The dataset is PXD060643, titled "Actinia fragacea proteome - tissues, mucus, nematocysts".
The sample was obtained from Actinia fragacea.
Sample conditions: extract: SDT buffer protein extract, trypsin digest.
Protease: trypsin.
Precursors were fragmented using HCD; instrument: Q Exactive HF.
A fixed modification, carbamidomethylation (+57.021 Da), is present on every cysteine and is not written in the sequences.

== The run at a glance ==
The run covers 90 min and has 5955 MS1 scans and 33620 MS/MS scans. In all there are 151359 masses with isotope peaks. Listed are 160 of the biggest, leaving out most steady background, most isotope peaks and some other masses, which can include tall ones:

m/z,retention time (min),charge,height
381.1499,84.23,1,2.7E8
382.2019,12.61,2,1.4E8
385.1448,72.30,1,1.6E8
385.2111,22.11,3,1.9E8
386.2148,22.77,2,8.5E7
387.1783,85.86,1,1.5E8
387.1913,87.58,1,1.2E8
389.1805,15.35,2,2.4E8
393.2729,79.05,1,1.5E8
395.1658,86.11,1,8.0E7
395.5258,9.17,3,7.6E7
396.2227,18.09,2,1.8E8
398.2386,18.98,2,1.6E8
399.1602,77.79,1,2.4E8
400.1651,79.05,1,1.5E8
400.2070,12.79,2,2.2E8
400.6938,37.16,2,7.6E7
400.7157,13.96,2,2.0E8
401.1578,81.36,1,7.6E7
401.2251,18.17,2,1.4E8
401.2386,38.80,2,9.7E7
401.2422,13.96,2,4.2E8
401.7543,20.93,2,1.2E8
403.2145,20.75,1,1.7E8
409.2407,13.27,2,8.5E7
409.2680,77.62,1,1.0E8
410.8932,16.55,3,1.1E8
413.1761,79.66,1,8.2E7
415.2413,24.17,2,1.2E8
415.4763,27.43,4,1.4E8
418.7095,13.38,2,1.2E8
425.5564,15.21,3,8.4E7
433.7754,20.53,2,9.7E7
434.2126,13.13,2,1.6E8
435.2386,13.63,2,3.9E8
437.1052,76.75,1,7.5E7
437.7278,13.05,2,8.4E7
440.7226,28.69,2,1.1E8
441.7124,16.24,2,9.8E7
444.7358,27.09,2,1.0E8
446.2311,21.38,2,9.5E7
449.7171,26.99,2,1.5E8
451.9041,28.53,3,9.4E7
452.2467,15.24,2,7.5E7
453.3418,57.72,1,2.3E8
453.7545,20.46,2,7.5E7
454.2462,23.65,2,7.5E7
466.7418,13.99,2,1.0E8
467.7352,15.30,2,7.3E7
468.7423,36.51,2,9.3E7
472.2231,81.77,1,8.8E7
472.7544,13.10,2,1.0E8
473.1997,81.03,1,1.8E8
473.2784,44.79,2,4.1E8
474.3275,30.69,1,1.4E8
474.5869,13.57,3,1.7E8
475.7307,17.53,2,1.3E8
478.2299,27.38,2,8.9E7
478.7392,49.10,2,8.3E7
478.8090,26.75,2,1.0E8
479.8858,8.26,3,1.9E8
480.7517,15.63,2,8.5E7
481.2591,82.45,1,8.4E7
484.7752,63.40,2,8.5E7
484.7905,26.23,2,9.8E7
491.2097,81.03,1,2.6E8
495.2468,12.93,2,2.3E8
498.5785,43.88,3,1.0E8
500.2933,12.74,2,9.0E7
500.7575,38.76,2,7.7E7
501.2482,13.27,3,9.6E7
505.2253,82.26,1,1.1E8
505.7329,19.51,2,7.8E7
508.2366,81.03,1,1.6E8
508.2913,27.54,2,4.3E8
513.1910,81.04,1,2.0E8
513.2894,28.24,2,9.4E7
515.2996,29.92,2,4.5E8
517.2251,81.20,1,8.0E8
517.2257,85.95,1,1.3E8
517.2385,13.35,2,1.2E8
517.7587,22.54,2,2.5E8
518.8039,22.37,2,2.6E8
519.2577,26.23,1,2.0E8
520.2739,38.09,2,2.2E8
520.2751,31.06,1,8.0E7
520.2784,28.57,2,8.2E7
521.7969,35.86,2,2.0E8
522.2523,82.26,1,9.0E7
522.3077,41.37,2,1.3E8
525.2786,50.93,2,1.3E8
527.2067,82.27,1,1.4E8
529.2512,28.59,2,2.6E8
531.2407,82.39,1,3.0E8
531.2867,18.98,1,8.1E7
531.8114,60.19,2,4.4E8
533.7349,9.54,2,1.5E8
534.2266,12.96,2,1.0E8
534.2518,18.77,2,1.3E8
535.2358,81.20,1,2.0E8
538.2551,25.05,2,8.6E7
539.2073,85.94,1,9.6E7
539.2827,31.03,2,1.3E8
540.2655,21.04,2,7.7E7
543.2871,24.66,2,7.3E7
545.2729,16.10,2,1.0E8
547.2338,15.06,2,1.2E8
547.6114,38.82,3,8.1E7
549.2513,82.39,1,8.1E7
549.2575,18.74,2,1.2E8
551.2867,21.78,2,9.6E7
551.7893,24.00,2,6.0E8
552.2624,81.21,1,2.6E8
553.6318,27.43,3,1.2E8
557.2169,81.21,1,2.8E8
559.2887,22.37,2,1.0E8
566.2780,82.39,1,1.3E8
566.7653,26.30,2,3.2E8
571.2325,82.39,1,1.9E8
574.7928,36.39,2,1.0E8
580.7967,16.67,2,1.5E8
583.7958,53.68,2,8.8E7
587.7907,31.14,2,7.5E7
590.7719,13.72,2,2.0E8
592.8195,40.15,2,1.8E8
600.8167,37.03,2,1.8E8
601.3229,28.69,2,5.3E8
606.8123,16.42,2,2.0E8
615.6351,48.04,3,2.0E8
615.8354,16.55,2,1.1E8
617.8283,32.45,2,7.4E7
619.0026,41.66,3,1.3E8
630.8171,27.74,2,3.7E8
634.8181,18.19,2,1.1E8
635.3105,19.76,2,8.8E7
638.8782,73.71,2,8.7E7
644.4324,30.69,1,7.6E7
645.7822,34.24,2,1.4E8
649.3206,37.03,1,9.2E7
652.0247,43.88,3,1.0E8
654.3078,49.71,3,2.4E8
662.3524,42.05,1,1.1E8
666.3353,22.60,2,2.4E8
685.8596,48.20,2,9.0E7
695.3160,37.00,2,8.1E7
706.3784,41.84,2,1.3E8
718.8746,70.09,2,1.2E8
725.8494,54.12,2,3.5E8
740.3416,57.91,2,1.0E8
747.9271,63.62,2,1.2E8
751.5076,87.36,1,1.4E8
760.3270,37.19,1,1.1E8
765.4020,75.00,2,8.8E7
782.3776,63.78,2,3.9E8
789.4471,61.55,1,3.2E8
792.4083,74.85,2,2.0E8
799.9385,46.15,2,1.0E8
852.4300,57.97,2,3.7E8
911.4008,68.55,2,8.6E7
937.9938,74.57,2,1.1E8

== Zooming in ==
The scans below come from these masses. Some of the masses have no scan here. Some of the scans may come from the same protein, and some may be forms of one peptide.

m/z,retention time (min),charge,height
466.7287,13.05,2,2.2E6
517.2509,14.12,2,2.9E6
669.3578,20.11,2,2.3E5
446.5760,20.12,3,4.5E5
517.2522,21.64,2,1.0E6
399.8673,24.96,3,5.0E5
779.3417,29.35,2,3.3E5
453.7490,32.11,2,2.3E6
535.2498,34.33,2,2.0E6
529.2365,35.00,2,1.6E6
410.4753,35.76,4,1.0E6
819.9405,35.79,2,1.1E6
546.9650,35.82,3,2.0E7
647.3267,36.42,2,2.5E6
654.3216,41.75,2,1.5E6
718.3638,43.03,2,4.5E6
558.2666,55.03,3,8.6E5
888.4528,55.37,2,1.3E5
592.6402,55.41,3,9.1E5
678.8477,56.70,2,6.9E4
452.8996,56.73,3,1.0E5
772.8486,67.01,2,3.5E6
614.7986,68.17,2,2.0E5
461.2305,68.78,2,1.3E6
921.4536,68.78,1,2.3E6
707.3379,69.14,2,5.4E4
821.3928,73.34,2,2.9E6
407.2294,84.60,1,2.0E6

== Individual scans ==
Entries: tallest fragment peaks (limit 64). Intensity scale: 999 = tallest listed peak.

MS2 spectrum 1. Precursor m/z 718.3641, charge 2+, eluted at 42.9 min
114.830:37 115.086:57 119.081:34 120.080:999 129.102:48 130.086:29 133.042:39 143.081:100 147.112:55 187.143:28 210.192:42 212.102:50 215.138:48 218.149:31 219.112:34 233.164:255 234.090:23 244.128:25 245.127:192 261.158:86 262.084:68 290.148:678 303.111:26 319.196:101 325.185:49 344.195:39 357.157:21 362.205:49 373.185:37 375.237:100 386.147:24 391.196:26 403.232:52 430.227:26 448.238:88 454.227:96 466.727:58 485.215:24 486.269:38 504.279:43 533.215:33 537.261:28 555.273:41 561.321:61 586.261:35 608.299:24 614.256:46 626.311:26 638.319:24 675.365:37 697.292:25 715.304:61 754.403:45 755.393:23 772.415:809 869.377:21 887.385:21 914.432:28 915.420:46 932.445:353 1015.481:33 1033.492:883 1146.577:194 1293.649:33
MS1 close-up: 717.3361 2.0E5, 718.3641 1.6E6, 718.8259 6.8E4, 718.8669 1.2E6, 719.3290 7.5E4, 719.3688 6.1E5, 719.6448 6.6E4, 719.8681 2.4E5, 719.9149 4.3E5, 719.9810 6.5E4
Assignment: AAFITCPNLETAK
Reliability: very strong
Protein: Protein CutA homolog (LOC116297729, A0A6P8I2X6, Actinia tenebrosa)
Annotated peaks:
| m/z | ion |
|---|---|
| 147.11 | y1 +K |
| 218.15 | y2 +A |
| 319.20 | y3 +T |
| 448.24 | y4 +E |
| 561.32 | y5 +L |
| 675.37 | y6 +N |
| 772.42 | y7 +P |
| 932.45 | y8 +C |
| 466.73 | y8++ |
| 1033.49 | y9 +T |
| 1146.58 | y10 +I |
| 1293.65 | y11 +F |
| 143.08 | b2 +AA |
| 290.15 | b3 +F |
| 403.23 | b4 +I |
| 504.28 | b5 +T |
| 129.10 | y1-H2O |
| 130.09 | y1-NH3 |
| 430.23 | y4-H2O |
| 754.40 | y7-H2O |
| 755.39 | y7-NH3 |
| 914.43 | y8-H2O |
| 915.42 | y8-NH3 |
| 1015.48 | y9-H2O |
| 638.32 | y11-H2O++ |
| 486.27 | b5-H2O |
| 115.09 | a2 |
| 375.24 | a4 |
| 187.14 | internal IT-CO |
| 212.10 | internal PN |
| 215.14 | internal IT |
| 219.11 | internal AF |
| 233.16 | internal FI-CO |
| 234.09 | internal TC-CO |
| 261.16 | internal FI |
| 262.08 | internal TC |
| 325.19 | internal PNL |
| 344.20 | internal FIT-H2O |
| 362.21 | internal FIT |
| 454.23 | internal PNLE |
| 485.22 | internal CPNL |
| 555.27 | internal PNLET |
| 626.31 | internal PNLETA |
| 120.08 | immonium F |
| 133.04 | immonium C(cam) |

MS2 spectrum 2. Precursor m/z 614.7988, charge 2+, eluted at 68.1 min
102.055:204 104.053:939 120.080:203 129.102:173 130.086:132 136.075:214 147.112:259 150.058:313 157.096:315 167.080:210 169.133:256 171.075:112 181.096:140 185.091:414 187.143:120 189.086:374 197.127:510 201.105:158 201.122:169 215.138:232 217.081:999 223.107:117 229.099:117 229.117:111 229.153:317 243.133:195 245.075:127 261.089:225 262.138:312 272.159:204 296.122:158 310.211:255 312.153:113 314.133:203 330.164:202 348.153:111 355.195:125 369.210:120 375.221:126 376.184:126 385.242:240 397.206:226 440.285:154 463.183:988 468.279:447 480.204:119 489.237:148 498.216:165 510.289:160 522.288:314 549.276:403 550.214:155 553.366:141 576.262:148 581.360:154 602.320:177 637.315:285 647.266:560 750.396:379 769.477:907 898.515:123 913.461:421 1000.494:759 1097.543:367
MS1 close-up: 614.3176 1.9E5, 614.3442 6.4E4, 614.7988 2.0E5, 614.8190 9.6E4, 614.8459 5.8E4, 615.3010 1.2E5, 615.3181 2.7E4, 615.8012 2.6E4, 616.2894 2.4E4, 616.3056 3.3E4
Assignment: MPSYLDFLDK
Reliability: very strong
Protein: Protein CutA homolog (LOC116297729, A0A6P8I2X6, Actinia tenebrosa)
Annotated peaks:
| m/z | ion |
|---|---|
| 147.11 | y1 +K |
| 262.14 | y2 +D |
| 375.22 | y3 +L |
| 522.29 | y4 +F |
| 637.32 | y5 +D |
| 750.40 | y6 +L |
| 913.46 | y7 +Y |
| 1000.49 | y8 +S |
| 1097.54 | y9 +P |
| 549.28 | y9++ |
| 229.10 | b2 +MP |
| 129.10 | y1-H2O |
| 130.09 | y1-NH3 |
| 201.11 | a2 |
| 348.15 | internal PSY |
| 376.18 | internal LDF |
| 576.26 | internal PSYLD |
| 104.05 | immonium M |
| 120.08 | immonium F |
| 136.08 | immonium Y |

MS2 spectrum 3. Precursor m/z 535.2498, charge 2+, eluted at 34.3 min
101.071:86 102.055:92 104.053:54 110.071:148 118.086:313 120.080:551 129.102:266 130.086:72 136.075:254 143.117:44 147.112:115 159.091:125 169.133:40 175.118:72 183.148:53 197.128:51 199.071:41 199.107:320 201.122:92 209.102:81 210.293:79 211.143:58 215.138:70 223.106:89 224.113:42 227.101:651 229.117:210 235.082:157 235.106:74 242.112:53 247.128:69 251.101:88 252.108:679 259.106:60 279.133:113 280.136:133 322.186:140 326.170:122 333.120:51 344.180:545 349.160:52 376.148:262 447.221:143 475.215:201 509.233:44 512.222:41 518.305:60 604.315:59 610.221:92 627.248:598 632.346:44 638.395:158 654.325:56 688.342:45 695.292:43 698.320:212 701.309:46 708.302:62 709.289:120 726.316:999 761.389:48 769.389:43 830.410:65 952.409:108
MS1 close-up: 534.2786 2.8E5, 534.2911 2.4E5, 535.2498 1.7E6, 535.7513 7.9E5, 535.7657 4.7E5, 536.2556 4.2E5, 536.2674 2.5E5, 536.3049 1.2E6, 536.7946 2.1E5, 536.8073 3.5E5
Assignment: NHPYDVPEV
Reliability: very strong
Protein: Protein CutA homolog (LOC116297729, A0A6P8I2X6, Actinia tenebrosa)
Annotated peaks:
| m/z | ion |
|---|---|
| 118.09 | y1 +V |
| 247.13 | y2 +E |
| 344.18 | y3 +P |
| 252.11 | b2 +NH |
| 349.16 | b3 +P |
| 512.22 | b4 +Y |
| 627.25 | b5 +D |
| 726.32 | b6 +V |
| 952.41 | b8 +PE |
| 229.12 | y2-H2O |
| 326.17 | y3-H2O |
| 235.08 | b2-NH3 |
| 610.22 | b5-NH3 |
| 708.30 | b6-H2O |
| 709.29 | b6-NH3 |
| 224.11 | a2 |
| 698.32 | a6 |
| 169.13 | internal VP-CO |
| 197.13 | internal VP |
| 199.11 | internal PE-CO |
| 227.10 | internal PE |
| 376.15 | internal PYD |
| 475.22 | internal PYDV |
| 701.31 | internal PYDVPE |
| 102.06 | immonium E |
| 110.07 | immonium H |
| 136.08 | immonium Y |

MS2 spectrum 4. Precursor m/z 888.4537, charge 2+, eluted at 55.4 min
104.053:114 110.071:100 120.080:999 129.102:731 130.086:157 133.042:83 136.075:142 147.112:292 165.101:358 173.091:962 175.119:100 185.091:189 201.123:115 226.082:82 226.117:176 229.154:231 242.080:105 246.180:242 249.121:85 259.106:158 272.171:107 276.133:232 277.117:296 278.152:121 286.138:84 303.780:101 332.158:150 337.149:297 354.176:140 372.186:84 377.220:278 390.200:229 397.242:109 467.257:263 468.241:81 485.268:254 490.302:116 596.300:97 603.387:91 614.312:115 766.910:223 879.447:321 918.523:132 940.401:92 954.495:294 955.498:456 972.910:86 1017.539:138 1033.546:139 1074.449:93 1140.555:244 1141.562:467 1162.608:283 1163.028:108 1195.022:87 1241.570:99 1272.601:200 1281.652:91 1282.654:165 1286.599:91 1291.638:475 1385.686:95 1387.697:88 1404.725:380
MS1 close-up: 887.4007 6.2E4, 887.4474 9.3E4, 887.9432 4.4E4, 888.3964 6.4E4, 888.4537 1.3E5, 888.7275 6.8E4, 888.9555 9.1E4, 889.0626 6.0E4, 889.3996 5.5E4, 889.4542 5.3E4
Assignment: ENKLEEDSEVLLMVK
Reliability: very strong
Protein: Protein CutA homolog (LOC116297729, A0A6P8I2X6, Actinia tenebrosa)
Annotated peaks:
| m/z | ion |
|---|---|
| 147.11 | y1 +K |
| 246.18 | y2 +V |
| 377.22 | y3 +M |
| 490.30 | y4 +L |
| 603.39 | y5 +L |
| 918.52 | y8 +SEV |
| 1033.55 | y9 +D |
| 1162.61 | y10 +E |
| 1291.64 | y11 +E |
| 1404.73 | y12 +L |
| 766.91 | y13++ +K |
| 372.19 | b3 +ENK |
| 485.27 | b4 +L |
| 614.31 | b5 +E |
| 1074.45 | b9 |
| 1286.60 | b11 +VL |
| 129.10 | y1-H2O |
| 130.09 | y1-NH3 |
| 229.15 | y2-NH3 |
| 1387.70 | y12-NH3 |
| 226.08 | b2-H2O |
| 354.18 | b3-H2O |
| 467.26 | b4-H2O |
| 468.24 | b4-NH3 |
| 596.30 | b5-H2O |
| 879.45 | parent-H2O++ |
| 104.05 | immonium M |

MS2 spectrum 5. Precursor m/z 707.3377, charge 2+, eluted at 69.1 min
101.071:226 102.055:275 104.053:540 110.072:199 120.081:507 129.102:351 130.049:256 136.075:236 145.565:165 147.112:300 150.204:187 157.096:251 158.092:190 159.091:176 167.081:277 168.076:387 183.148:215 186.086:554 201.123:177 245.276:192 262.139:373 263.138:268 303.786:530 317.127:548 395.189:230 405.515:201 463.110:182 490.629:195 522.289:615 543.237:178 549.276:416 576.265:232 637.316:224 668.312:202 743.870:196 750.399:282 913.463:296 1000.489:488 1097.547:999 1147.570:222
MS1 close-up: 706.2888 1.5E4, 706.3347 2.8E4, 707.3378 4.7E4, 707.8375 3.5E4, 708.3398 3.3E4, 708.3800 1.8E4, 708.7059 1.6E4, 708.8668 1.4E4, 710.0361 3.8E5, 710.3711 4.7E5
Against scan 2, the neutral mass is about 185.08 Da heavier. Shared peaks include that scan's y2, y4, y5, y6, y7, y8, y9 and y9++.
Assignment: QGMPSYLDFLDK
Reliability: very strong
Protein: Protein CutA homolog (LOC116297729, A0A6P8I2X6, Actinia tenebrosa)
Annotated peaks:
| m/z | ion |
|---|---|
| 147.11 | y1 +K |
| 262.14 | y2 +D |
| 522.29 | y4 +FL |
| 637.32 | y5 +D |
| 750.40 | y6 +L |
| 913.46 | y7 +Y |
| 1000.49 | y8 +S |
| 1097.55 | y9 +P |
| 549.28 | y9++ |
| 186.09 | b2 +QG |
| 317.13 | b3 +M |
| 129.10 | y1-H2O |
| 168.08 | b2-H2O |
| 101.07 | a1 |
| 158.09 | a2 |
| 576.27 | internal PSYLD |
| 104.05 | immonium M |
| 120.08 | immonium F |
| 136.08 | immonium Y |

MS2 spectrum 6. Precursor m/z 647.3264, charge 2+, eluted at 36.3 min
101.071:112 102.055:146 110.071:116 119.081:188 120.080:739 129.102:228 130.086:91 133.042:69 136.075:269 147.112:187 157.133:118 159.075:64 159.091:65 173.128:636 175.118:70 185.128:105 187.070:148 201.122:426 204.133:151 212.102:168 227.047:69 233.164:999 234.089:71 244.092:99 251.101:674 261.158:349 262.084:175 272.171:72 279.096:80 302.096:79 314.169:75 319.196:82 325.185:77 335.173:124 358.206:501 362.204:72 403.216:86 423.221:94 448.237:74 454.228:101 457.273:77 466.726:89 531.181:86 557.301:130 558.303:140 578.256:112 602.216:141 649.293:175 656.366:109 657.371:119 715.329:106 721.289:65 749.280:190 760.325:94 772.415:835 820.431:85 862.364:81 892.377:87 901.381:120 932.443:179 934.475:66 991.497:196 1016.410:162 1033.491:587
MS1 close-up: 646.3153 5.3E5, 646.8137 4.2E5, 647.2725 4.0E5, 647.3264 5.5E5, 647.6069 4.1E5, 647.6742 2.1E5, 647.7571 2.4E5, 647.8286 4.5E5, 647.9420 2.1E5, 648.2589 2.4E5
Relative to scan 1, this peptide measures about 142.08 Da lighter. Recurring here: that scan's y1, y3, y4, y7, y8, y8++ and y9. Shifted by that mass: that scan's b4 to 261.16 (b2 here), b5 to 362.20 (b3 here).
Assignment: FITCPNLETAK
Reliability: very strong
Protein: Protein CutA homolog (LOC116297729, A0A6P8I2X6, Actinia tenebrosa)
Annotated peaks:
| m/z | ion |
|---|---|
| 147.11 | y1 +K |
| 319.20 | y3 +TA |
| 448.24 | y4 +E |
| 772.42 | y7 +PNL |
| 932.44 | y8 +C |
| 466.73 | y8++ |
| 1033.49 | y9 +T |
| 261.16 | b2 +FI |
| 362.20 | b3 +T |
| 129.10 | y1-H2O |
| 130.09 | y1-NH3 |
| 201.12 | y2-NH3 |
| 233.16 | a2 |
| 325.19 | internal PNL |
| 454.23 | internal PNLE |
| 102.06 | immonium E |
| 120.08 | immonium F |
| 133.04 | immonium C(cam) |

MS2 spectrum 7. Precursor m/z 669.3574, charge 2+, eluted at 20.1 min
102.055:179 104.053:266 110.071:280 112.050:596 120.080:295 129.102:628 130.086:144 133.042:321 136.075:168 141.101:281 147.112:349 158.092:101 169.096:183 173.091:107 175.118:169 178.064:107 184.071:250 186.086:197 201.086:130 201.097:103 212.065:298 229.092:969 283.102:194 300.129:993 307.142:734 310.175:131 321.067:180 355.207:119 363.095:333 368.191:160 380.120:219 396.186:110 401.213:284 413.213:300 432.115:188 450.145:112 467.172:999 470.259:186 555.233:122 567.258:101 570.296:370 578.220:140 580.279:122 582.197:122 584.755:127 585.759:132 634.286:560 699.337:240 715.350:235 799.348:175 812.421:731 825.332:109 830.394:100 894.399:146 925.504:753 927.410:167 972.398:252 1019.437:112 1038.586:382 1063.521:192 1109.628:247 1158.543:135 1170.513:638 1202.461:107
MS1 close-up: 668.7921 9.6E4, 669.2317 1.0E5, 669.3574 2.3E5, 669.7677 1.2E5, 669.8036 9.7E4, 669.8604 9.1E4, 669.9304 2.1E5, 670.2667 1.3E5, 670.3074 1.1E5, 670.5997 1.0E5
Assignment: NNALILENTHAK
Reliability: very strong
Protein: Nucleoprotein TPR-like isoform X1 (LOC116308293, A0A6P8J3F4, Actinia tenebrosa)
Annotated peaks:
| m/z | ion |
|---|---|
| 147.11 | y1 +K |
| 355.21 | y3 +HA |
| 570.30 | y5 +NT |
| 699.34 | y6 +E |
| 812.42 | y7 +L |
| 925.50 | y8 +I |
| 1038.59 | y9 +L |
| 1109.63 | y10 +A |
| 229.09 | b2 +NN |
| 300.13 | b3 +A |
| 413.21 | b4 +L |
| 129.10 | y1-H2O |
| 130.09 | y1-NH3 |
| 212.07 | b2-NH3 |
| 283.10 | b3-NH3 |
| 396.19 | b4-NH3 |
| 201.10 | a2 |
| 470.26 | internal ILEN |
| 102.06 | immonium E |
| 110.07 | immonium H |

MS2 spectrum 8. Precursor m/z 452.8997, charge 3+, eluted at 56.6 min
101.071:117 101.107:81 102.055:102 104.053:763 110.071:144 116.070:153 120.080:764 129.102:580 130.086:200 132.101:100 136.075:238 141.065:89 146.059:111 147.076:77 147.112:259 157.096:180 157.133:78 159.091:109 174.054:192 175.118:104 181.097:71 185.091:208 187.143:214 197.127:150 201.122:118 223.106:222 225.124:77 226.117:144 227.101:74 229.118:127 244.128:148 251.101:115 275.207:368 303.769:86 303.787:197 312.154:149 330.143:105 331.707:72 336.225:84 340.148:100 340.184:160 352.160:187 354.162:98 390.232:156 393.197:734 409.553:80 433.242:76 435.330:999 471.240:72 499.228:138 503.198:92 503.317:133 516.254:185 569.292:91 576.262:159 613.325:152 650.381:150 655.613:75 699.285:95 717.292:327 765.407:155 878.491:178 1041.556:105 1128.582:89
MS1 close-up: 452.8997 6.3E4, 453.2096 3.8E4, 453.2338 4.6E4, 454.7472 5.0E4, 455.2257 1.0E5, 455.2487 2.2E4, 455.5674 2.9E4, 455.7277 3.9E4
Compared with scan 2, the neutral mass is about 128.09 Da heavier. Recurring here: scan 2's y1. Shifted by that mass: that scan's y2 to 390.23 (y3 here), y3 to 503.32 (y4 here), y4 to 650.38 (y5 here), y5 to 765.41 (y6 here), y6 to 878.49 (y7 here).
Assignment: MPSYLDFLDKK
Reliability: very strong
Protein: Protein CutA homolog (LOC116297729, A0A6P8I2X6, Actinia tenebrosa)
Annotated peaks:
| m/z | ion |
|---|---|
| 147.11 | y1 +K |
| 275.21 | y2 +K |
| 390.23 | y3 +D |
| 503.32 | y4 +L |
| 650.38 | y5 +F |
| 765.41 | y6 +D |
| 878.49 | y7 +L |
| 1041.56 | y8 +Y |
| 1128.58 | y9 +S |
| 613.33 | y10++ +P |
| 129.10 | y1-H2O |
| 130.09 | y1-NH3 |
| 576.26 | internal PSYLD |
| 101.11 | immonium K |
| 104.05 | immonium M |
| 120.08 | immonium F |
| 136.08 | immonium Y |

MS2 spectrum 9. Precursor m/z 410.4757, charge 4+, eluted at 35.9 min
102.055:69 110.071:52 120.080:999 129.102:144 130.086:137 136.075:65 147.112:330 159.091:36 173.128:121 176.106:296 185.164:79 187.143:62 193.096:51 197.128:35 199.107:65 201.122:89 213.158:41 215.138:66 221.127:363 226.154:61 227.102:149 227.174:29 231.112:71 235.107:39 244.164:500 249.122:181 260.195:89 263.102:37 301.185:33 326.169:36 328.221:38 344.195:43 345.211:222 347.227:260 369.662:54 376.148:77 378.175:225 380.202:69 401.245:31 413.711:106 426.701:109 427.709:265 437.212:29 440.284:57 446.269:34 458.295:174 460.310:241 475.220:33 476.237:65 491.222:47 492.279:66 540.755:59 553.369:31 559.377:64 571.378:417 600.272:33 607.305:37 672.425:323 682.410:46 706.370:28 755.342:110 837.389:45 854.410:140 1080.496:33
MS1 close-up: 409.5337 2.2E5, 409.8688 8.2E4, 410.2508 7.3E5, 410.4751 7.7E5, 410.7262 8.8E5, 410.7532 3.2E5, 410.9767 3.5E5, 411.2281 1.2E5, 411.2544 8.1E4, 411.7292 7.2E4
Assignment: KNHPYDVPEVISLK
Reliability: very strong
Protein: Protein CutA homolog (LOC116297729, A0A6P8I2X6, Actinia tenebrosa)
Annotated peaks:
| m/z | ion |
|---|---|
| 147.11 | y1 +K |
| 260.20 | y2 +L |
| 347.23 | y3 +S |
| 460.31 | y4 +I |
| 559.38 | y5 +V |
| 380.20 | b3 +KNH |
| 755.34 | b6 +PYD |
| 378.18 | b6++ |
| 854.41 | b7 +V |
| 427.71 | b7++ |
| 476.24 | b8++ +P |
| 1080.50 | b9 +E |
| 540.76 | b9++ |
| 129.10 | y1-H2O |
| 130.09 | y1-NH3 |
| 369.66 | b6-NH3++ |
| 837.39 | b7-NH3 |
| 326.17 | internal VPE |
| 376.15 | internal PYD |
| 475.22 | internal PYDV |
| 102.06 | immonium E |
| 110.07 | immonium H |
| 136.08 | immonium Y |

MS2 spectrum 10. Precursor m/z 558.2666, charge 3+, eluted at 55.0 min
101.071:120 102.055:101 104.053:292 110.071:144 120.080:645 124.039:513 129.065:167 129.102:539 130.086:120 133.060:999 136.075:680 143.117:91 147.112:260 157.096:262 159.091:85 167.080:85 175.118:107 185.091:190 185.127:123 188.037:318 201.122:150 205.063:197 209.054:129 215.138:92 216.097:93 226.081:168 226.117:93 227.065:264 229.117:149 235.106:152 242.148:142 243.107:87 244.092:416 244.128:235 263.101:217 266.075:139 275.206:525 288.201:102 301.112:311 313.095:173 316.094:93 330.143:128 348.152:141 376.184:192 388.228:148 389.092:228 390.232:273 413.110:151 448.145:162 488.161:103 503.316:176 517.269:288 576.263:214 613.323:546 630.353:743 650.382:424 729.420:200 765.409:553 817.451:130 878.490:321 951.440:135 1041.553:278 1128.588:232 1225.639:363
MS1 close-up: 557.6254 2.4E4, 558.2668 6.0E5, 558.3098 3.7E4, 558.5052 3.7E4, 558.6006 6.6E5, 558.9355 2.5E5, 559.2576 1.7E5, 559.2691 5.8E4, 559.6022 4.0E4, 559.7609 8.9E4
Against scan 8, the neutral mass is about 316.10 Da heavier. Recurring here: scan 8's y3, y4, y5, y6, y7, y8, y9 and y10++.
Assignment: DQGM[Oxidation]PSYLDFLDKK
Reliability: very strong
Protein: Protein CutA homolog (LOC116297729, A0A6P8I2X6, Actinia tenebrosa)
Annotated peaks:
| m/z | ion |
|---|---|
| 147.11 | y1 +K |
| 275.21 | y2 +K |
| 390.23 | y3 +D |
| 503.32 | y4 +L |
| 650.38 | y5 +F |
| 765.41 | y6 +D |
| 878.49 | y7 +L |
| 1041.55 | y8 +Y |
| 1128.59 | y9 +S |
| 1225.64 | y10 +P |
| 613.32 | y10++ |
| 244.09 | b2 +DQ |
| 301.11 | b3 +G |
| 448.15 | b4 +M[Oxidation] |
| 129.10 | y1-H2O |
| 130.09 | y1-NH3 |
| 226.08 | b2-H2O |
| 227.07 | b2-NH3 |
| 216.10 | a2 |
| 157.10 | internal PS-CO |
| 167.08 | internal PS-H2O |
| 185.09 | internal PS |
| 201.12 | internal LD-CO |
| 205.06 | internal GM[Oxidation] |
| 229.12 | internal LD |
| 235.11 | internal DF-CO |
| 244.13 | internal DK |
| 263.10 | internal DF |
| 330.14 | internal PSY-H2O |
| 348.15 | internal PSY |
| 376.18 | internal LDF |
| 576.26 | internal PSYLD |
| 101.07 | immonium Q |
| 104.05 | immonium M |
| 120.08 | immonium F |
| 136.08 | immonium Y |

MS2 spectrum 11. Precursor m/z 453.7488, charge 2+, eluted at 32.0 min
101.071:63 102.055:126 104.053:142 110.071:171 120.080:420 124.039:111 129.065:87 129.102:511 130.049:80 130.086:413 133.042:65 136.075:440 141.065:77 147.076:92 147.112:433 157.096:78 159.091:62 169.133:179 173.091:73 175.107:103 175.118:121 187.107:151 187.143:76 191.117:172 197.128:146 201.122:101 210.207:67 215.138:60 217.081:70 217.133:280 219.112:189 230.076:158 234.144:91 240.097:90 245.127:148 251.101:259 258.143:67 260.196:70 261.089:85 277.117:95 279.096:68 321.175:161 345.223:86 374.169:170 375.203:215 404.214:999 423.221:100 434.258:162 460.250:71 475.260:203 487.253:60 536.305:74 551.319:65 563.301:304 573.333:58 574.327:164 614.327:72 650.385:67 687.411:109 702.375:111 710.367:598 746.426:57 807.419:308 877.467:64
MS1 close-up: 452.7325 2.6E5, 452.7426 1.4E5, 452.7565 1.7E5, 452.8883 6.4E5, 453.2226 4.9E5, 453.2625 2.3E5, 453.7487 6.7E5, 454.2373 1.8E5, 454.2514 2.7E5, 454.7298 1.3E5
Assignment: VPFELSSK
Reliability: very strong
Protein: Uncharacterized protein LOC116302494 (LOC116302494, A0A6P8IM22, Actinia tenebrosa)
Annotated peaks:
| m/z | ion |
|---|---|
| 147.11 | y1 +K |
| 234.14 | y2 +S |
| 321.18 | y3 +S |
| 434.26 | y4 +L |
| 563.30 | y5 +E |
| 710.37 | y6 +F |
| 807.42 | y7 +P |
| 404.21 | y7++ |
| 197.13 | b2 +VP |
| 129.10 | y1-H2O |
| 130.09 | y1-NH3 |
| 169.13 | a2 |
| 374.17 | internal PFE |
| 487.25 | internal PFEL |
| 102.06 | immonium E |
| 120.08 | immonium F |

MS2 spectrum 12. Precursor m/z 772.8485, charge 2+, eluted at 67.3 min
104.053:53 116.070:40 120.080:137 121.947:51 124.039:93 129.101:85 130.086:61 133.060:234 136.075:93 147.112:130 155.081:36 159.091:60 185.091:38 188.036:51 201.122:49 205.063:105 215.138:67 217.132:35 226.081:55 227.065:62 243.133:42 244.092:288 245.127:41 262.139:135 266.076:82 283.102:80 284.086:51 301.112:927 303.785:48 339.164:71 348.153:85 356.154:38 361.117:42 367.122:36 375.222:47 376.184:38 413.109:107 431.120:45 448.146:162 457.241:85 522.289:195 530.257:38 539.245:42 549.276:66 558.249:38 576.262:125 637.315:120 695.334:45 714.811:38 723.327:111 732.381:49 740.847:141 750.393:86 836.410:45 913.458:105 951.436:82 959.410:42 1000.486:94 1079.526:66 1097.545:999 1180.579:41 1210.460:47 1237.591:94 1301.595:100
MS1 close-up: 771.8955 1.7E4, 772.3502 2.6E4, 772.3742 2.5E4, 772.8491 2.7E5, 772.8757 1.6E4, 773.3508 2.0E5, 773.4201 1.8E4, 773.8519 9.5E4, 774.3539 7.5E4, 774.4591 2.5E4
Against scan 10, the neutral mass is about 128.10 Da lighter. Recurring here: that scan's b2, b3, b4 and y1. Shifted by that mass: scan 10's y3 to 262.14 (y2 here), y4 to 375.22 (y3 here), y5 to 522.29 (y4 here), y6 to 637.32 (y5 here), y7 to 750.39 (y6 here).
Assignment: DQGM[Oxidation]PSYLDFLDK
Reliability: very strong
Protein: Protein CutA homolog (LOC116297729, A0A6P8I2X6, Actinia tenebrosa)
Annotated peaks:
| m/z | ion |
|---|---|
| 147.11 | y1 +K |
| 262.14 | y2 +D |
| 375.22 | y3 +L |
| 522.29 | y4 +F |
| 637.32 | y5 +D |
| 750.39 | y6 +L |
| 913.46 | y7 +Y |
| 1000.49 | y8 +S |
| 1097.55 | y9 +P |
| 549.28 | y9++ |
| 1301.60 | y11 +GM[Oxidation] |
| 244.09 | b2 +DQ |
| 301.11 | b3 +G |
| 448.15 | b4 +M[Oxidation] |
| 129.10 | y1-H2O |
| 130.09 | y1-NH3 |
| 732.38 | y6-H2O |
| 1079.53 | y9-H2O |
| 1180.58 | y10-CH4SO |
| 226.08 | b2-H2O |
| 227.07 | b2-NH3 |
| 283.10 | b3-H2O |
| 284.09 | b3-NH3 |
| 431.12 | b4-NH3 |
| 959.41 | b9-CH4SO |
| 740.85 | parent-CH4SO++ |
| 185.09 | internal PS |
| 205.06 | internal GM[Oxidation] |
| 348.15 | internal PSY |
| 376.18 | internal LDF |
| 539.25 | internal YLDF |
| 576.26 | internal PSYLD |
| 723.33 | internal PSYLDF |
| 104.05 | immonium M |
| 120.08 | immonium F |
| 136.08 | immonium Y |

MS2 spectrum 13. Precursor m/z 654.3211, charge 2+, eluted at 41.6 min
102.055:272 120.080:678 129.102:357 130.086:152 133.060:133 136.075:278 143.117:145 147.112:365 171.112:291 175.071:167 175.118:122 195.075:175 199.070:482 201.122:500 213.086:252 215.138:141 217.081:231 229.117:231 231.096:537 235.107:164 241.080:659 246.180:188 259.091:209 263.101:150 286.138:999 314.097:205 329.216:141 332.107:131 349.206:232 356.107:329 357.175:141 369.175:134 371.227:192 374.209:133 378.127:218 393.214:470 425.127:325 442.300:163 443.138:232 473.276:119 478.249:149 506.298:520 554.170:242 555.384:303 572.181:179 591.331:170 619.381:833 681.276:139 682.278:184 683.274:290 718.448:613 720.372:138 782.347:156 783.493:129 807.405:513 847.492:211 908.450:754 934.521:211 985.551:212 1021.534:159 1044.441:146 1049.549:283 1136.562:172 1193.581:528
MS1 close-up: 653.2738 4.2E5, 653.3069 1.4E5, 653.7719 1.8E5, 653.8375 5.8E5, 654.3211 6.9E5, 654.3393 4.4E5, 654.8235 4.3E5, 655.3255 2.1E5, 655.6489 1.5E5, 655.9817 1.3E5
Assignment: EEDSEVLLM[Oxidation]VK
Reliability: very strong
Protein: Protein CutA homolog (LOC116297729, A0A6P8I2X6, Actinia tenebrosa)
Annotated peaks:
| m/z | ion |
|---|---|
| 147.11 | y1 +K |
| 246.18 | y2 +V |
| 393.21 | y3 +M[Oxidation] |
| 506.30 | y4 +L |
| 619.38 | y5 +L |
| 718.45 | y6 +V |
| 847.49 | y7 +E |
| 934.52 | y8 +S |
| 1049.55 | y9 +D |
| 259.09 | b2 +EE |
| 129.10 | y1-H2O |
| 130.09 | y1-NH3 |
| 329.22 | y3-CH4SO |
| 442.30 | y4-CH4SO |
| 555.38 | y5-CH4SO |
| 783.49 | y7-CH4SO |
| 985.55 | y9-CH4SO |
| 241.08 | b2-H2O |
| 356.11 | b3-H2O |
| 443.14 | b4-H2O |
| 572.18 | b5-H2O |
| 1044.44 | b9-H2O |
| 102.06 | a1 |
| 231.10 | a2 |
| 314.10 | internal EDS-H2O |
| 332.11 | internal EDS |
| 374.21 | internal LLM[Oxidation] |
| 473.28 | internal VLLM[Oxidation] |

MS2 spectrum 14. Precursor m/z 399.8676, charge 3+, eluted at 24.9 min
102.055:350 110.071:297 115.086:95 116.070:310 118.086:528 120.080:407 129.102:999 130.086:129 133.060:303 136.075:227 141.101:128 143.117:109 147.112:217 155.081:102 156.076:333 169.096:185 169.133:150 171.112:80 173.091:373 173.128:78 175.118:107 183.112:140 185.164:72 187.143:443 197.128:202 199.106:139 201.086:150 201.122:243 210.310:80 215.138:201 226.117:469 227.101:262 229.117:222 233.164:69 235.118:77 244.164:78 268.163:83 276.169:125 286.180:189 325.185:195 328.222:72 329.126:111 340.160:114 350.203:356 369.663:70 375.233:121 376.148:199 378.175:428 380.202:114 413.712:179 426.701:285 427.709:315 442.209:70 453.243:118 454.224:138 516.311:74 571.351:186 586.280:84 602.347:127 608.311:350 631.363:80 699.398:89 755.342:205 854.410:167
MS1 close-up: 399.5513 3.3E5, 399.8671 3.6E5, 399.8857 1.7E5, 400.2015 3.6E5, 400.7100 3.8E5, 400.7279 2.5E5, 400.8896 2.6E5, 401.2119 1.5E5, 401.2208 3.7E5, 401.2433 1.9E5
Relative to scan 3, the neutral mass is about 128.10 Da heavier. Recurring here: that scan's y1. Moved by the same mass: that scan's b2 to 380.20 (b3 here), b5 to 755.34 (b6 here), b6 to 854.41 (b7 here).
Assignment: KNHPYDVPEV
Reliability: moderate
Protein: Protein CutA homolog (LOC116297729, A0A6P8I2X6, Actinia tenebrosa), if the peptide is right
Annotated peaks:
| m/z | ion |
|---|---|
| 118.09 | y1 +V |
| 380.20 | b3 +KNH |
| 755.34 | b6 +PYD |
| 378.18 | b6++ |
| 854.41 | b7 +V |
| 427.71 | b7++ |
| 229.12 | y2-H2O |
| 226.12 | b2-NH3 |
| 369.66 | b6-NH3++ |
| 376.15 | internal PYD |
| 102.06 | immonium E |
| 110.07 | immonium H |
| 136.08 | immonium Y |

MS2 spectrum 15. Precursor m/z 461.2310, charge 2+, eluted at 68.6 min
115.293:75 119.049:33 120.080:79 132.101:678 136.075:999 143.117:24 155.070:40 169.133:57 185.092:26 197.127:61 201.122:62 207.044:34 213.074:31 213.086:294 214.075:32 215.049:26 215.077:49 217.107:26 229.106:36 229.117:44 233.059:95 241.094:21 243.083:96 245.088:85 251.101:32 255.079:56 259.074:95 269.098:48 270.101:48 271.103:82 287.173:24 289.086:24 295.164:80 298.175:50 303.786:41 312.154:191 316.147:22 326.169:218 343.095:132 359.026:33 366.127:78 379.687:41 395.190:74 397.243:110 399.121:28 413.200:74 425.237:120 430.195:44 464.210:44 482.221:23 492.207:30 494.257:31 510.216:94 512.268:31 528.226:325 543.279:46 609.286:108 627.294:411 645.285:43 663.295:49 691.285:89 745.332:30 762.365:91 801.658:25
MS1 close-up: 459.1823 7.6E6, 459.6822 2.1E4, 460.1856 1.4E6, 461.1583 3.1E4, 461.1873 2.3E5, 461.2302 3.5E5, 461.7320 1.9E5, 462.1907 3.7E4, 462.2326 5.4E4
Assignment: VPDISDYI
Reliability: very strong
Protein: Protein CutA homolog (LOC116297729, A0A6P8I2X6, Actinia tenebrosa)
Annotated peaks:
| m/z | ion |
|---|---|
| 132.10 | y1 +I |
| 295.16 | y2 +Y |
| 197.13 | b2 +VP |
| 312.15 | b3 +D |
| 425.24 | b4 +I |
| 512.27 | b5 +S |
| 627.29 | b6 +D |
| 494.26 | b5-H2O |
| 609.29 | b6-H2O |
| 169.13 | a2 |
| 397.24 | a4 |
| 185.09 | internal PD-CO |
| 201.12 | internal IS |
| 213.09 | internal PD |
| 229.12 | internal DI |
| 316.15 | internal DIS |
| 326.17 | internal PDI |
| 366.13 | internal SDY |
| 413.20 | internal PDIS |
| 528.23 | internal PDISD |
| 691.29 | internal PDISDY |
| 136.08 | immonium Y |

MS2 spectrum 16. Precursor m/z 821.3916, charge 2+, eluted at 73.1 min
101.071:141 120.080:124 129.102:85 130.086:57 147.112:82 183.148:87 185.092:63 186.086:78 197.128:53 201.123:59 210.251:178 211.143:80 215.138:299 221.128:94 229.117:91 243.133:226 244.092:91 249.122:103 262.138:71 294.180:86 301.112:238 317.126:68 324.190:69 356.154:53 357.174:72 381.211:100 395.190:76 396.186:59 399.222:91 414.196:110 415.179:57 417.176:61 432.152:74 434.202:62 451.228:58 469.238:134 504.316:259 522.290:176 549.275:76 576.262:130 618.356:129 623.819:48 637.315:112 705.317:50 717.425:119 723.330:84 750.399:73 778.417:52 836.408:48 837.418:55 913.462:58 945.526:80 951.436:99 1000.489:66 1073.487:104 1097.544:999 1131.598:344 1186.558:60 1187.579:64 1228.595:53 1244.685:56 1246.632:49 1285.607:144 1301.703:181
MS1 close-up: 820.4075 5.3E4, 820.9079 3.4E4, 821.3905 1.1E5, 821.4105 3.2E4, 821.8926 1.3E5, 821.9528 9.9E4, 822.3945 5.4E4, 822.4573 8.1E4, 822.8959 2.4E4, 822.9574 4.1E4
Relative to scan 5, this peptide measures about 228.11 Da heavier. Shared peaks include scan 5's y2, y4, y5, y6, y7, y8, y9 and y9++. Shifted by that mass: that scan's b2 to 414.20 (b4 here).
Assignment: IDQGMPSYLDFLDK
Reliability: very strong
Protein: Protein CutA homolog (LOC116297729, A0A6P8I2X6, Actinia tenebrosa)
Annotated peaks:
| m/z | ion |
|---|---|
| 147.11 | y1 +K |
| 262.14 | y2 +D |
| 522.29 | y4 +FL |
| 637.32 | y5 +D |
| 750.40 | y6 +L |
| 913.46 | y7 +Y |
| 1000.49 | y8 +S |
| 1097.54 | y9 +P |
| 549.28 | y9++ |
| 1228.60 | y10 +M |
| 1285.61 | y11 +G |
| 229.12 | b2 +ID |
| 357.17 | b3 +Q |
| 414.20 | b4 +G |
| 129.10 | y1-H2O |
| 130.09 | y1-NH3 |
| 396.19 | b4-H2O |
| 201.12 | a2 |
| 301.11 | internal DQG |
| 317.13 | internal QGM |
| 432.15 | internal DQGM |
| 576.26 | internal PSYLD |
| 723.33 | internal PSYLDF |
| 101.07 | immonium Q |
| 120.08 | immonium F |

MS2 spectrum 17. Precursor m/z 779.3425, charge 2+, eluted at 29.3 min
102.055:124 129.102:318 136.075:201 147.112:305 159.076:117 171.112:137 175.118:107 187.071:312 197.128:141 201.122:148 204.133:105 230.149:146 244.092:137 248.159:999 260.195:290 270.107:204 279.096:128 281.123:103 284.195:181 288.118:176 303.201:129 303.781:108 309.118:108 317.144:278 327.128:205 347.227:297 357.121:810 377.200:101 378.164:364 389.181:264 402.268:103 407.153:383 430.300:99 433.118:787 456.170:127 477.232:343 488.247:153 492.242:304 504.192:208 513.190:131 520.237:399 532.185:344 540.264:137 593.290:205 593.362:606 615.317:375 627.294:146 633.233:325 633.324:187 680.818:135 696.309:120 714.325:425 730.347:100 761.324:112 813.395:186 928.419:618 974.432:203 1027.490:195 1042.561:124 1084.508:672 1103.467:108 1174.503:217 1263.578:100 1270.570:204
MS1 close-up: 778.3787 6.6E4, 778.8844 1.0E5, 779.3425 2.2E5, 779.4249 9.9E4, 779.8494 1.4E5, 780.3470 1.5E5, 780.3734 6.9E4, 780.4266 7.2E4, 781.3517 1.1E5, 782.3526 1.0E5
Assignment: EGTGEGVDVSSYETK
Reliability: strong
Protein: Nucleoprotein TPR-like isoform X1 (LOC116308293, A0A6P8J3F4, Actinia tenebrosa)
Annotated peaks:
| m/z | ion |
|---|---|
| 147.11 | y1 +K |
| 248.16 | y2 +T |
| 377.20 | y3 +E |
| 540.26 | y4 +Y |
| 627.29 | y5 +S |
| 714.33 | y6 +S |
| 813.40 | y7 +V |
| 928.42 | y8 +D |
| 1027.49 | y9 +V |
| 1084.51 | y10 +G |
| 1270.57 | y12 +GE |
| 187.07 | b2 +EG |
| 288.12 | b3 +T |
| 129.10 | y1-H2O |
| 230.15 | y2-H2O |
| 270.11 | b3-H2O |
| 327.13 | b4-H2O |
| 456.17 | b5-H2O |
| 513.19 | b6-H2O |
| 102.06 | a1 |
| 159.08 | a2 |
| 244.09 | internal GEG |
| 136.08 | immonium Y |

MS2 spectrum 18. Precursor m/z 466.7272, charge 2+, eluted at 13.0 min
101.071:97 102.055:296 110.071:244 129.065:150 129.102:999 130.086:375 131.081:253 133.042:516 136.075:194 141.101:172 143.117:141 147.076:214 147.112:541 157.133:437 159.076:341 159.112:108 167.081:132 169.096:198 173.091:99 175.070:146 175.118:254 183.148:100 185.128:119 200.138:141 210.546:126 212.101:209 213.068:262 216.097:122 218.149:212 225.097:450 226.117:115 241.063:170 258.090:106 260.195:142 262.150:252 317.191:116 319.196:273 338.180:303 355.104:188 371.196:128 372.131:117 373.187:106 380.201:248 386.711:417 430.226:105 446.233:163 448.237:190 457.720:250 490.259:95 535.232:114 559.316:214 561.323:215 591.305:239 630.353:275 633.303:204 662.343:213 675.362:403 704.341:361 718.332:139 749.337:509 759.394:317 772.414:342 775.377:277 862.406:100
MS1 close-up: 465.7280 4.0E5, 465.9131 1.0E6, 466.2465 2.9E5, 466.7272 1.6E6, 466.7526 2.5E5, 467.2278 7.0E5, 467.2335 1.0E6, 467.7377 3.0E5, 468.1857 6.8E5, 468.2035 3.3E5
Compared with scan 6, this peptide measures about 361.20 Da lighter. Recurring here: scan 6's y1, y3, y4 and y7.
Assignment: CPNLETAK
Reliability: very strong
Protein: Protein CutA homolog (LOC116297729, A0A6P8I2X6, Actinia tenebrosa)
Annotated peaks:
| m/z | ion |
|---|---|
| 147.11 | y1 +K |
| 218.15 | y2 +A |
| 319.20 | y3 +T |
| 448.24 | y4 +E |
| 561.32 | y5 +L |
| 675.36 | y6 +N |
| 772.41 | y7 +P |
| 386.71 | y7++ |
| 258.09 | b2 +CP |
| 372.13 | b3 +N |
| 129.10 | y1-H2O |
| 130.09 | y1-NH3 |
| 200.14 | y2-H2O |
| 430.23 | y4-H2O |
| 355.10 | b3-NH3 |
| 133.04 | a1 |
| 457.72 | parent-H2O++ |
| 102.06 | immonium E |

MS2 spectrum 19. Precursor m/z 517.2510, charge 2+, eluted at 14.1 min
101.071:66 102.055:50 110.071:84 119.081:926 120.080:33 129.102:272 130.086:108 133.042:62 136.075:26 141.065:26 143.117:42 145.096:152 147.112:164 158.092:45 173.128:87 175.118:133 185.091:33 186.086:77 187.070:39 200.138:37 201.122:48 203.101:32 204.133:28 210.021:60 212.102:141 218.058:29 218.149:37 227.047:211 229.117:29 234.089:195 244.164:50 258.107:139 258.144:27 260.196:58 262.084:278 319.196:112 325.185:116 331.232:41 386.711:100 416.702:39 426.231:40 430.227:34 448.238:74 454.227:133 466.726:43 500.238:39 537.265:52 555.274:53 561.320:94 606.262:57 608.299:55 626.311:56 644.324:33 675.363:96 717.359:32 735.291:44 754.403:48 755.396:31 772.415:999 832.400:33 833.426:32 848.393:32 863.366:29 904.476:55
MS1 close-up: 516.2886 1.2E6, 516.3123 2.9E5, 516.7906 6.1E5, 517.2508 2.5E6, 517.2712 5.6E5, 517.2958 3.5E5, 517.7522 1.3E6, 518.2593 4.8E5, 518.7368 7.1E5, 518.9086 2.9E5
Against scan 18, this peptide measures about 101.05 Da heavier. Shared peaks include that scan's y1, y2, y3, y4, y5, y6, y7 and y7++.
Assignment: TCPNLETAK
Reliability: very strong
Protein: Protein CutA homolog (LOC116297729, A0A6P8I2X6, Actinia tenebrosa)
Annotated peaks:
| m/z | ion |
|---|---|
| 147.11 | y1 +K |
| 218.15 | y2 +A |
| 319.20 | y3 +T |
| 448.24 | y4 +E |
| 561.32 | y5 +L |
| 675.36 | y6 +N |
| 772.42 | y7 +P |
| 386.71 | y7++ |
| 466.73 | y8++ +C |
| 262.08 | b2 +TC |
| 129.10 | y1-H2O |
| 130.09 | y1-NH3 |
| 200.14 | y2-H2O |
| 201.12 | y2-NH3 |
| 430.23 | y4-H2O |
| 754.40 | y7-H2O |
| 755.40 | y7-NH3 |
| 234.09 | a2 |
| 325.19 | internal PNL |
| 454.23 | internal PNLE |
| 555.27 | internal PNLET |
| 626.31 | internal PNLETA |
| 102.06 | immonium E |
| 133.04 | immonium C(cam) |

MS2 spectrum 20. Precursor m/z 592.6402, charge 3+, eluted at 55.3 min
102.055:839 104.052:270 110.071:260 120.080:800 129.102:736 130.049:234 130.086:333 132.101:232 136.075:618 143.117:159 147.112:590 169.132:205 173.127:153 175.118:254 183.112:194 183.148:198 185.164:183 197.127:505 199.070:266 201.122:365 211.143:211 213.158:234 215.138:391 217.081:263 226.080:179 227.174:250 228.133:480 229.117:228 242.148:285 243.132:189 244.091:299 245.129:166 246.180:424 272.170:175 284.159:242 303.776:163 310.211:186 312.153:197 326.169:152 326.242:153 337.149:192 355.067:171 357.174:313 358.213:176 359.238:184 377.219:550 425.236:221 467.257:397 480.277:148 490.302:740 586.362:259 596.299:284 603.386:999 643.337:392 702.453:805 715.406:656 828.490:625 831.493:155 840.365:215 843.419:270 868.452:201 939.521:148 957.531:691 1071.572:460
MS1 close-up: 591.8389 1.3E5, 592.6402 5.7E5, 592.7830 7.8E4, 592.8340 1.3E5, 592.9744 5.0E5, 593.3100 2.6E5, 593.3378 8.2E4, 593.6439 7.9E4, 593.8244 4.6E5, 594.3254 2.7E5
The same neutral mass as scan 4, in a different charge state and at about the same time. The peaks in common include scan 4's y1, y2, y3, y4 and y5.
Assignment: ENKLEEDSEVLLMVK
Reliability: very strong
Protein: Protein CutA homolog (LOC116297729, A0A6P8I2X6, Actinia tenebrosa)
Annotated peaks:
| m/z | ion |
|---|---|
| 147.11 | y1 +K |
| 246.18 | y2 +V |
| 377.22 | y3 +M |
| 490.30 | y4 +L |
| 603.39 | y5 +L |
| 702.45 | y6 +V |
| 831.49 | y7 +E |
| 244.09 | b2 +EN |
| 129.10 | y1-H2O |
| 130.09 | y1-NH3 |
| 586.36 | y5-NH3 |
| 226.08 | b2-H2O |
| 467.26 | b4-H2O |
| 596.30 | b5-H2O |
| 840.37 | b7-H2O |
| 102.06 | a1 |
| 326.24 | internal VLL |
| 358.21 | internal LLM |
| 104.05 | immonium M |

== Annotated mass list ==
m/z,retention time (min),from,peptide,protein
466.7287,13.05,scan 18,CPNLETAK,Protein CutA homolog (A0A6P8I2X6)
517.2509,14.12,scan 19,TCPNLETAK,Protein CutA homolog (A0A6P8I2X6)
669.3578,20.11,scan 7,NNALILENTHAK,Nucleoprotein TPR-like isoform X1 (A0A6P8J3F4)
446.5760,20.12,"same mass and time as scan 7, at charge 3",NNALILENTHAK,Nucleoprotein TPR-like isoform X1 (A0A6P8J3F4)
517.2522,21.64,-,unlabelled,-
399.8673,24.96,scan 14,KNHPYDVPEV (uncertain),"Protein CutA homolog (A0A6P8I2X6), if the peptide is right"
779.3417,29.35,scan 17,EGTGEGVDVSSYETK,Nucleoprotein TPR-like isoform X1 (A0A6P8J3F4)
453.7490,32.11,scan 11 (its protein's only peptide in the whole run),VPFELSSK,Uncharacterized protein LOC116302494 (A0A6P8IM22) (rests on one peptide)
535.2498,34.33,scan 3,NHPYDVPEV,Protein CutA homolog (A0A6P8I2X6)
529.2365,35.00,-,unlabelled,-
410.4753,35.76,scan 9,KNHPYDVPEVISLK,Protein CutA homolog (A0A6P8I2X6)
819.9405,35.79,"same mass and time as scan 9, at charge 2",KNHPYDVPEVISLK,Protein CutA homolog (A0A6P8I2X6)
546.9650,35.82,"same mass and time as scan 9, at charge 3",KNHPYDVPEVISLK,Protein CutA homolog (A0A6P8I2X6)
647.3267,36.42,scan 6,FITCPNLETAK,Protein CutA homolog (A0A6P8I2X6)
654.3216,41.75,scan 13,EEDSEVLLM[Oxidation]VK,Protein CutA homolog (A0A6P8I2X6)
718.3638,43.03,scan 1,AAFITCPNLETAK,Protein CutA homolog (A0A6P8I2X6)
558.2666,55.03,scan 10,DQGM[Oxidation]PSYLDFLDKK,Protein CutA homolog (A0A6P8I2X6)
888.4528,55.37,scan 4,ENKLEEDSEVLLMVK,Protein CutA homolog (A0A6P8I2X6)
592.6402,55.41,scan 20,ENKLEEDSEVLLMVK,Protein CutA homolog (A0A6P8I2X6)
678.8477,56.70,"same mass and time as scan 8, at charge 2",MPSYLDFLDKK,Protein CutA homolog (A0A6P8I2X6)
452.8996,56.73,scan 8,MPSYLDFLDKK,Protein CutA homolog (A0A6P8I2X6)
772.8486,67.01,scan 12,DQGM[Oxidation]PSYLDFLDK,Protein CutA homolog (A0A6P8I2X6)
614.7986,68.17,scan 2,MPSYLDFLDK,Protein CutA homolog (A0A6P8I2X6)
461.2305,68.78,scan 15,VPDISDYI,Protein CutA homolog (A0A6P8I2X6)
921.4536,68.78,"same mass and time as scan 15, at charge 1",VPDISDYI,Protein CutA homolog (A0A6P8I2X6)
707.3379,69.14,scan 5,QGMPSYLDFLDK,Protein CutA homolog (A0A6P8I2X6)
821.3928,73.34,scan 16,IDQGMPSYLDFLDK,Protein CutA homolog (A0A6P8I2X6)
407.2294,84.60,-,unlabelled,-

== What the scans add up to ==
- Scans 1, 2, 3, 4, 5, 6, 8, 9, 10, 12, 13, 15, 16, 18, 19 and 20: 15 peptides of Protein CutA homolog (LOC116297729, A0A6P8I2X6, Actinia tenebrosa). These scans cover residues 35-47, 75-89, 95-102 and 104-132 of its 139 residues. Scan 14 may belong here too.
- Scans 7 and 17: 2 peptides of Nucleoprotein TPR-like isoform X1 (LOC116308293, A0A6P8J3F4, Actinia tenebrosa). These scans cover residues 70-81 and 549-563 of its 1472 residues.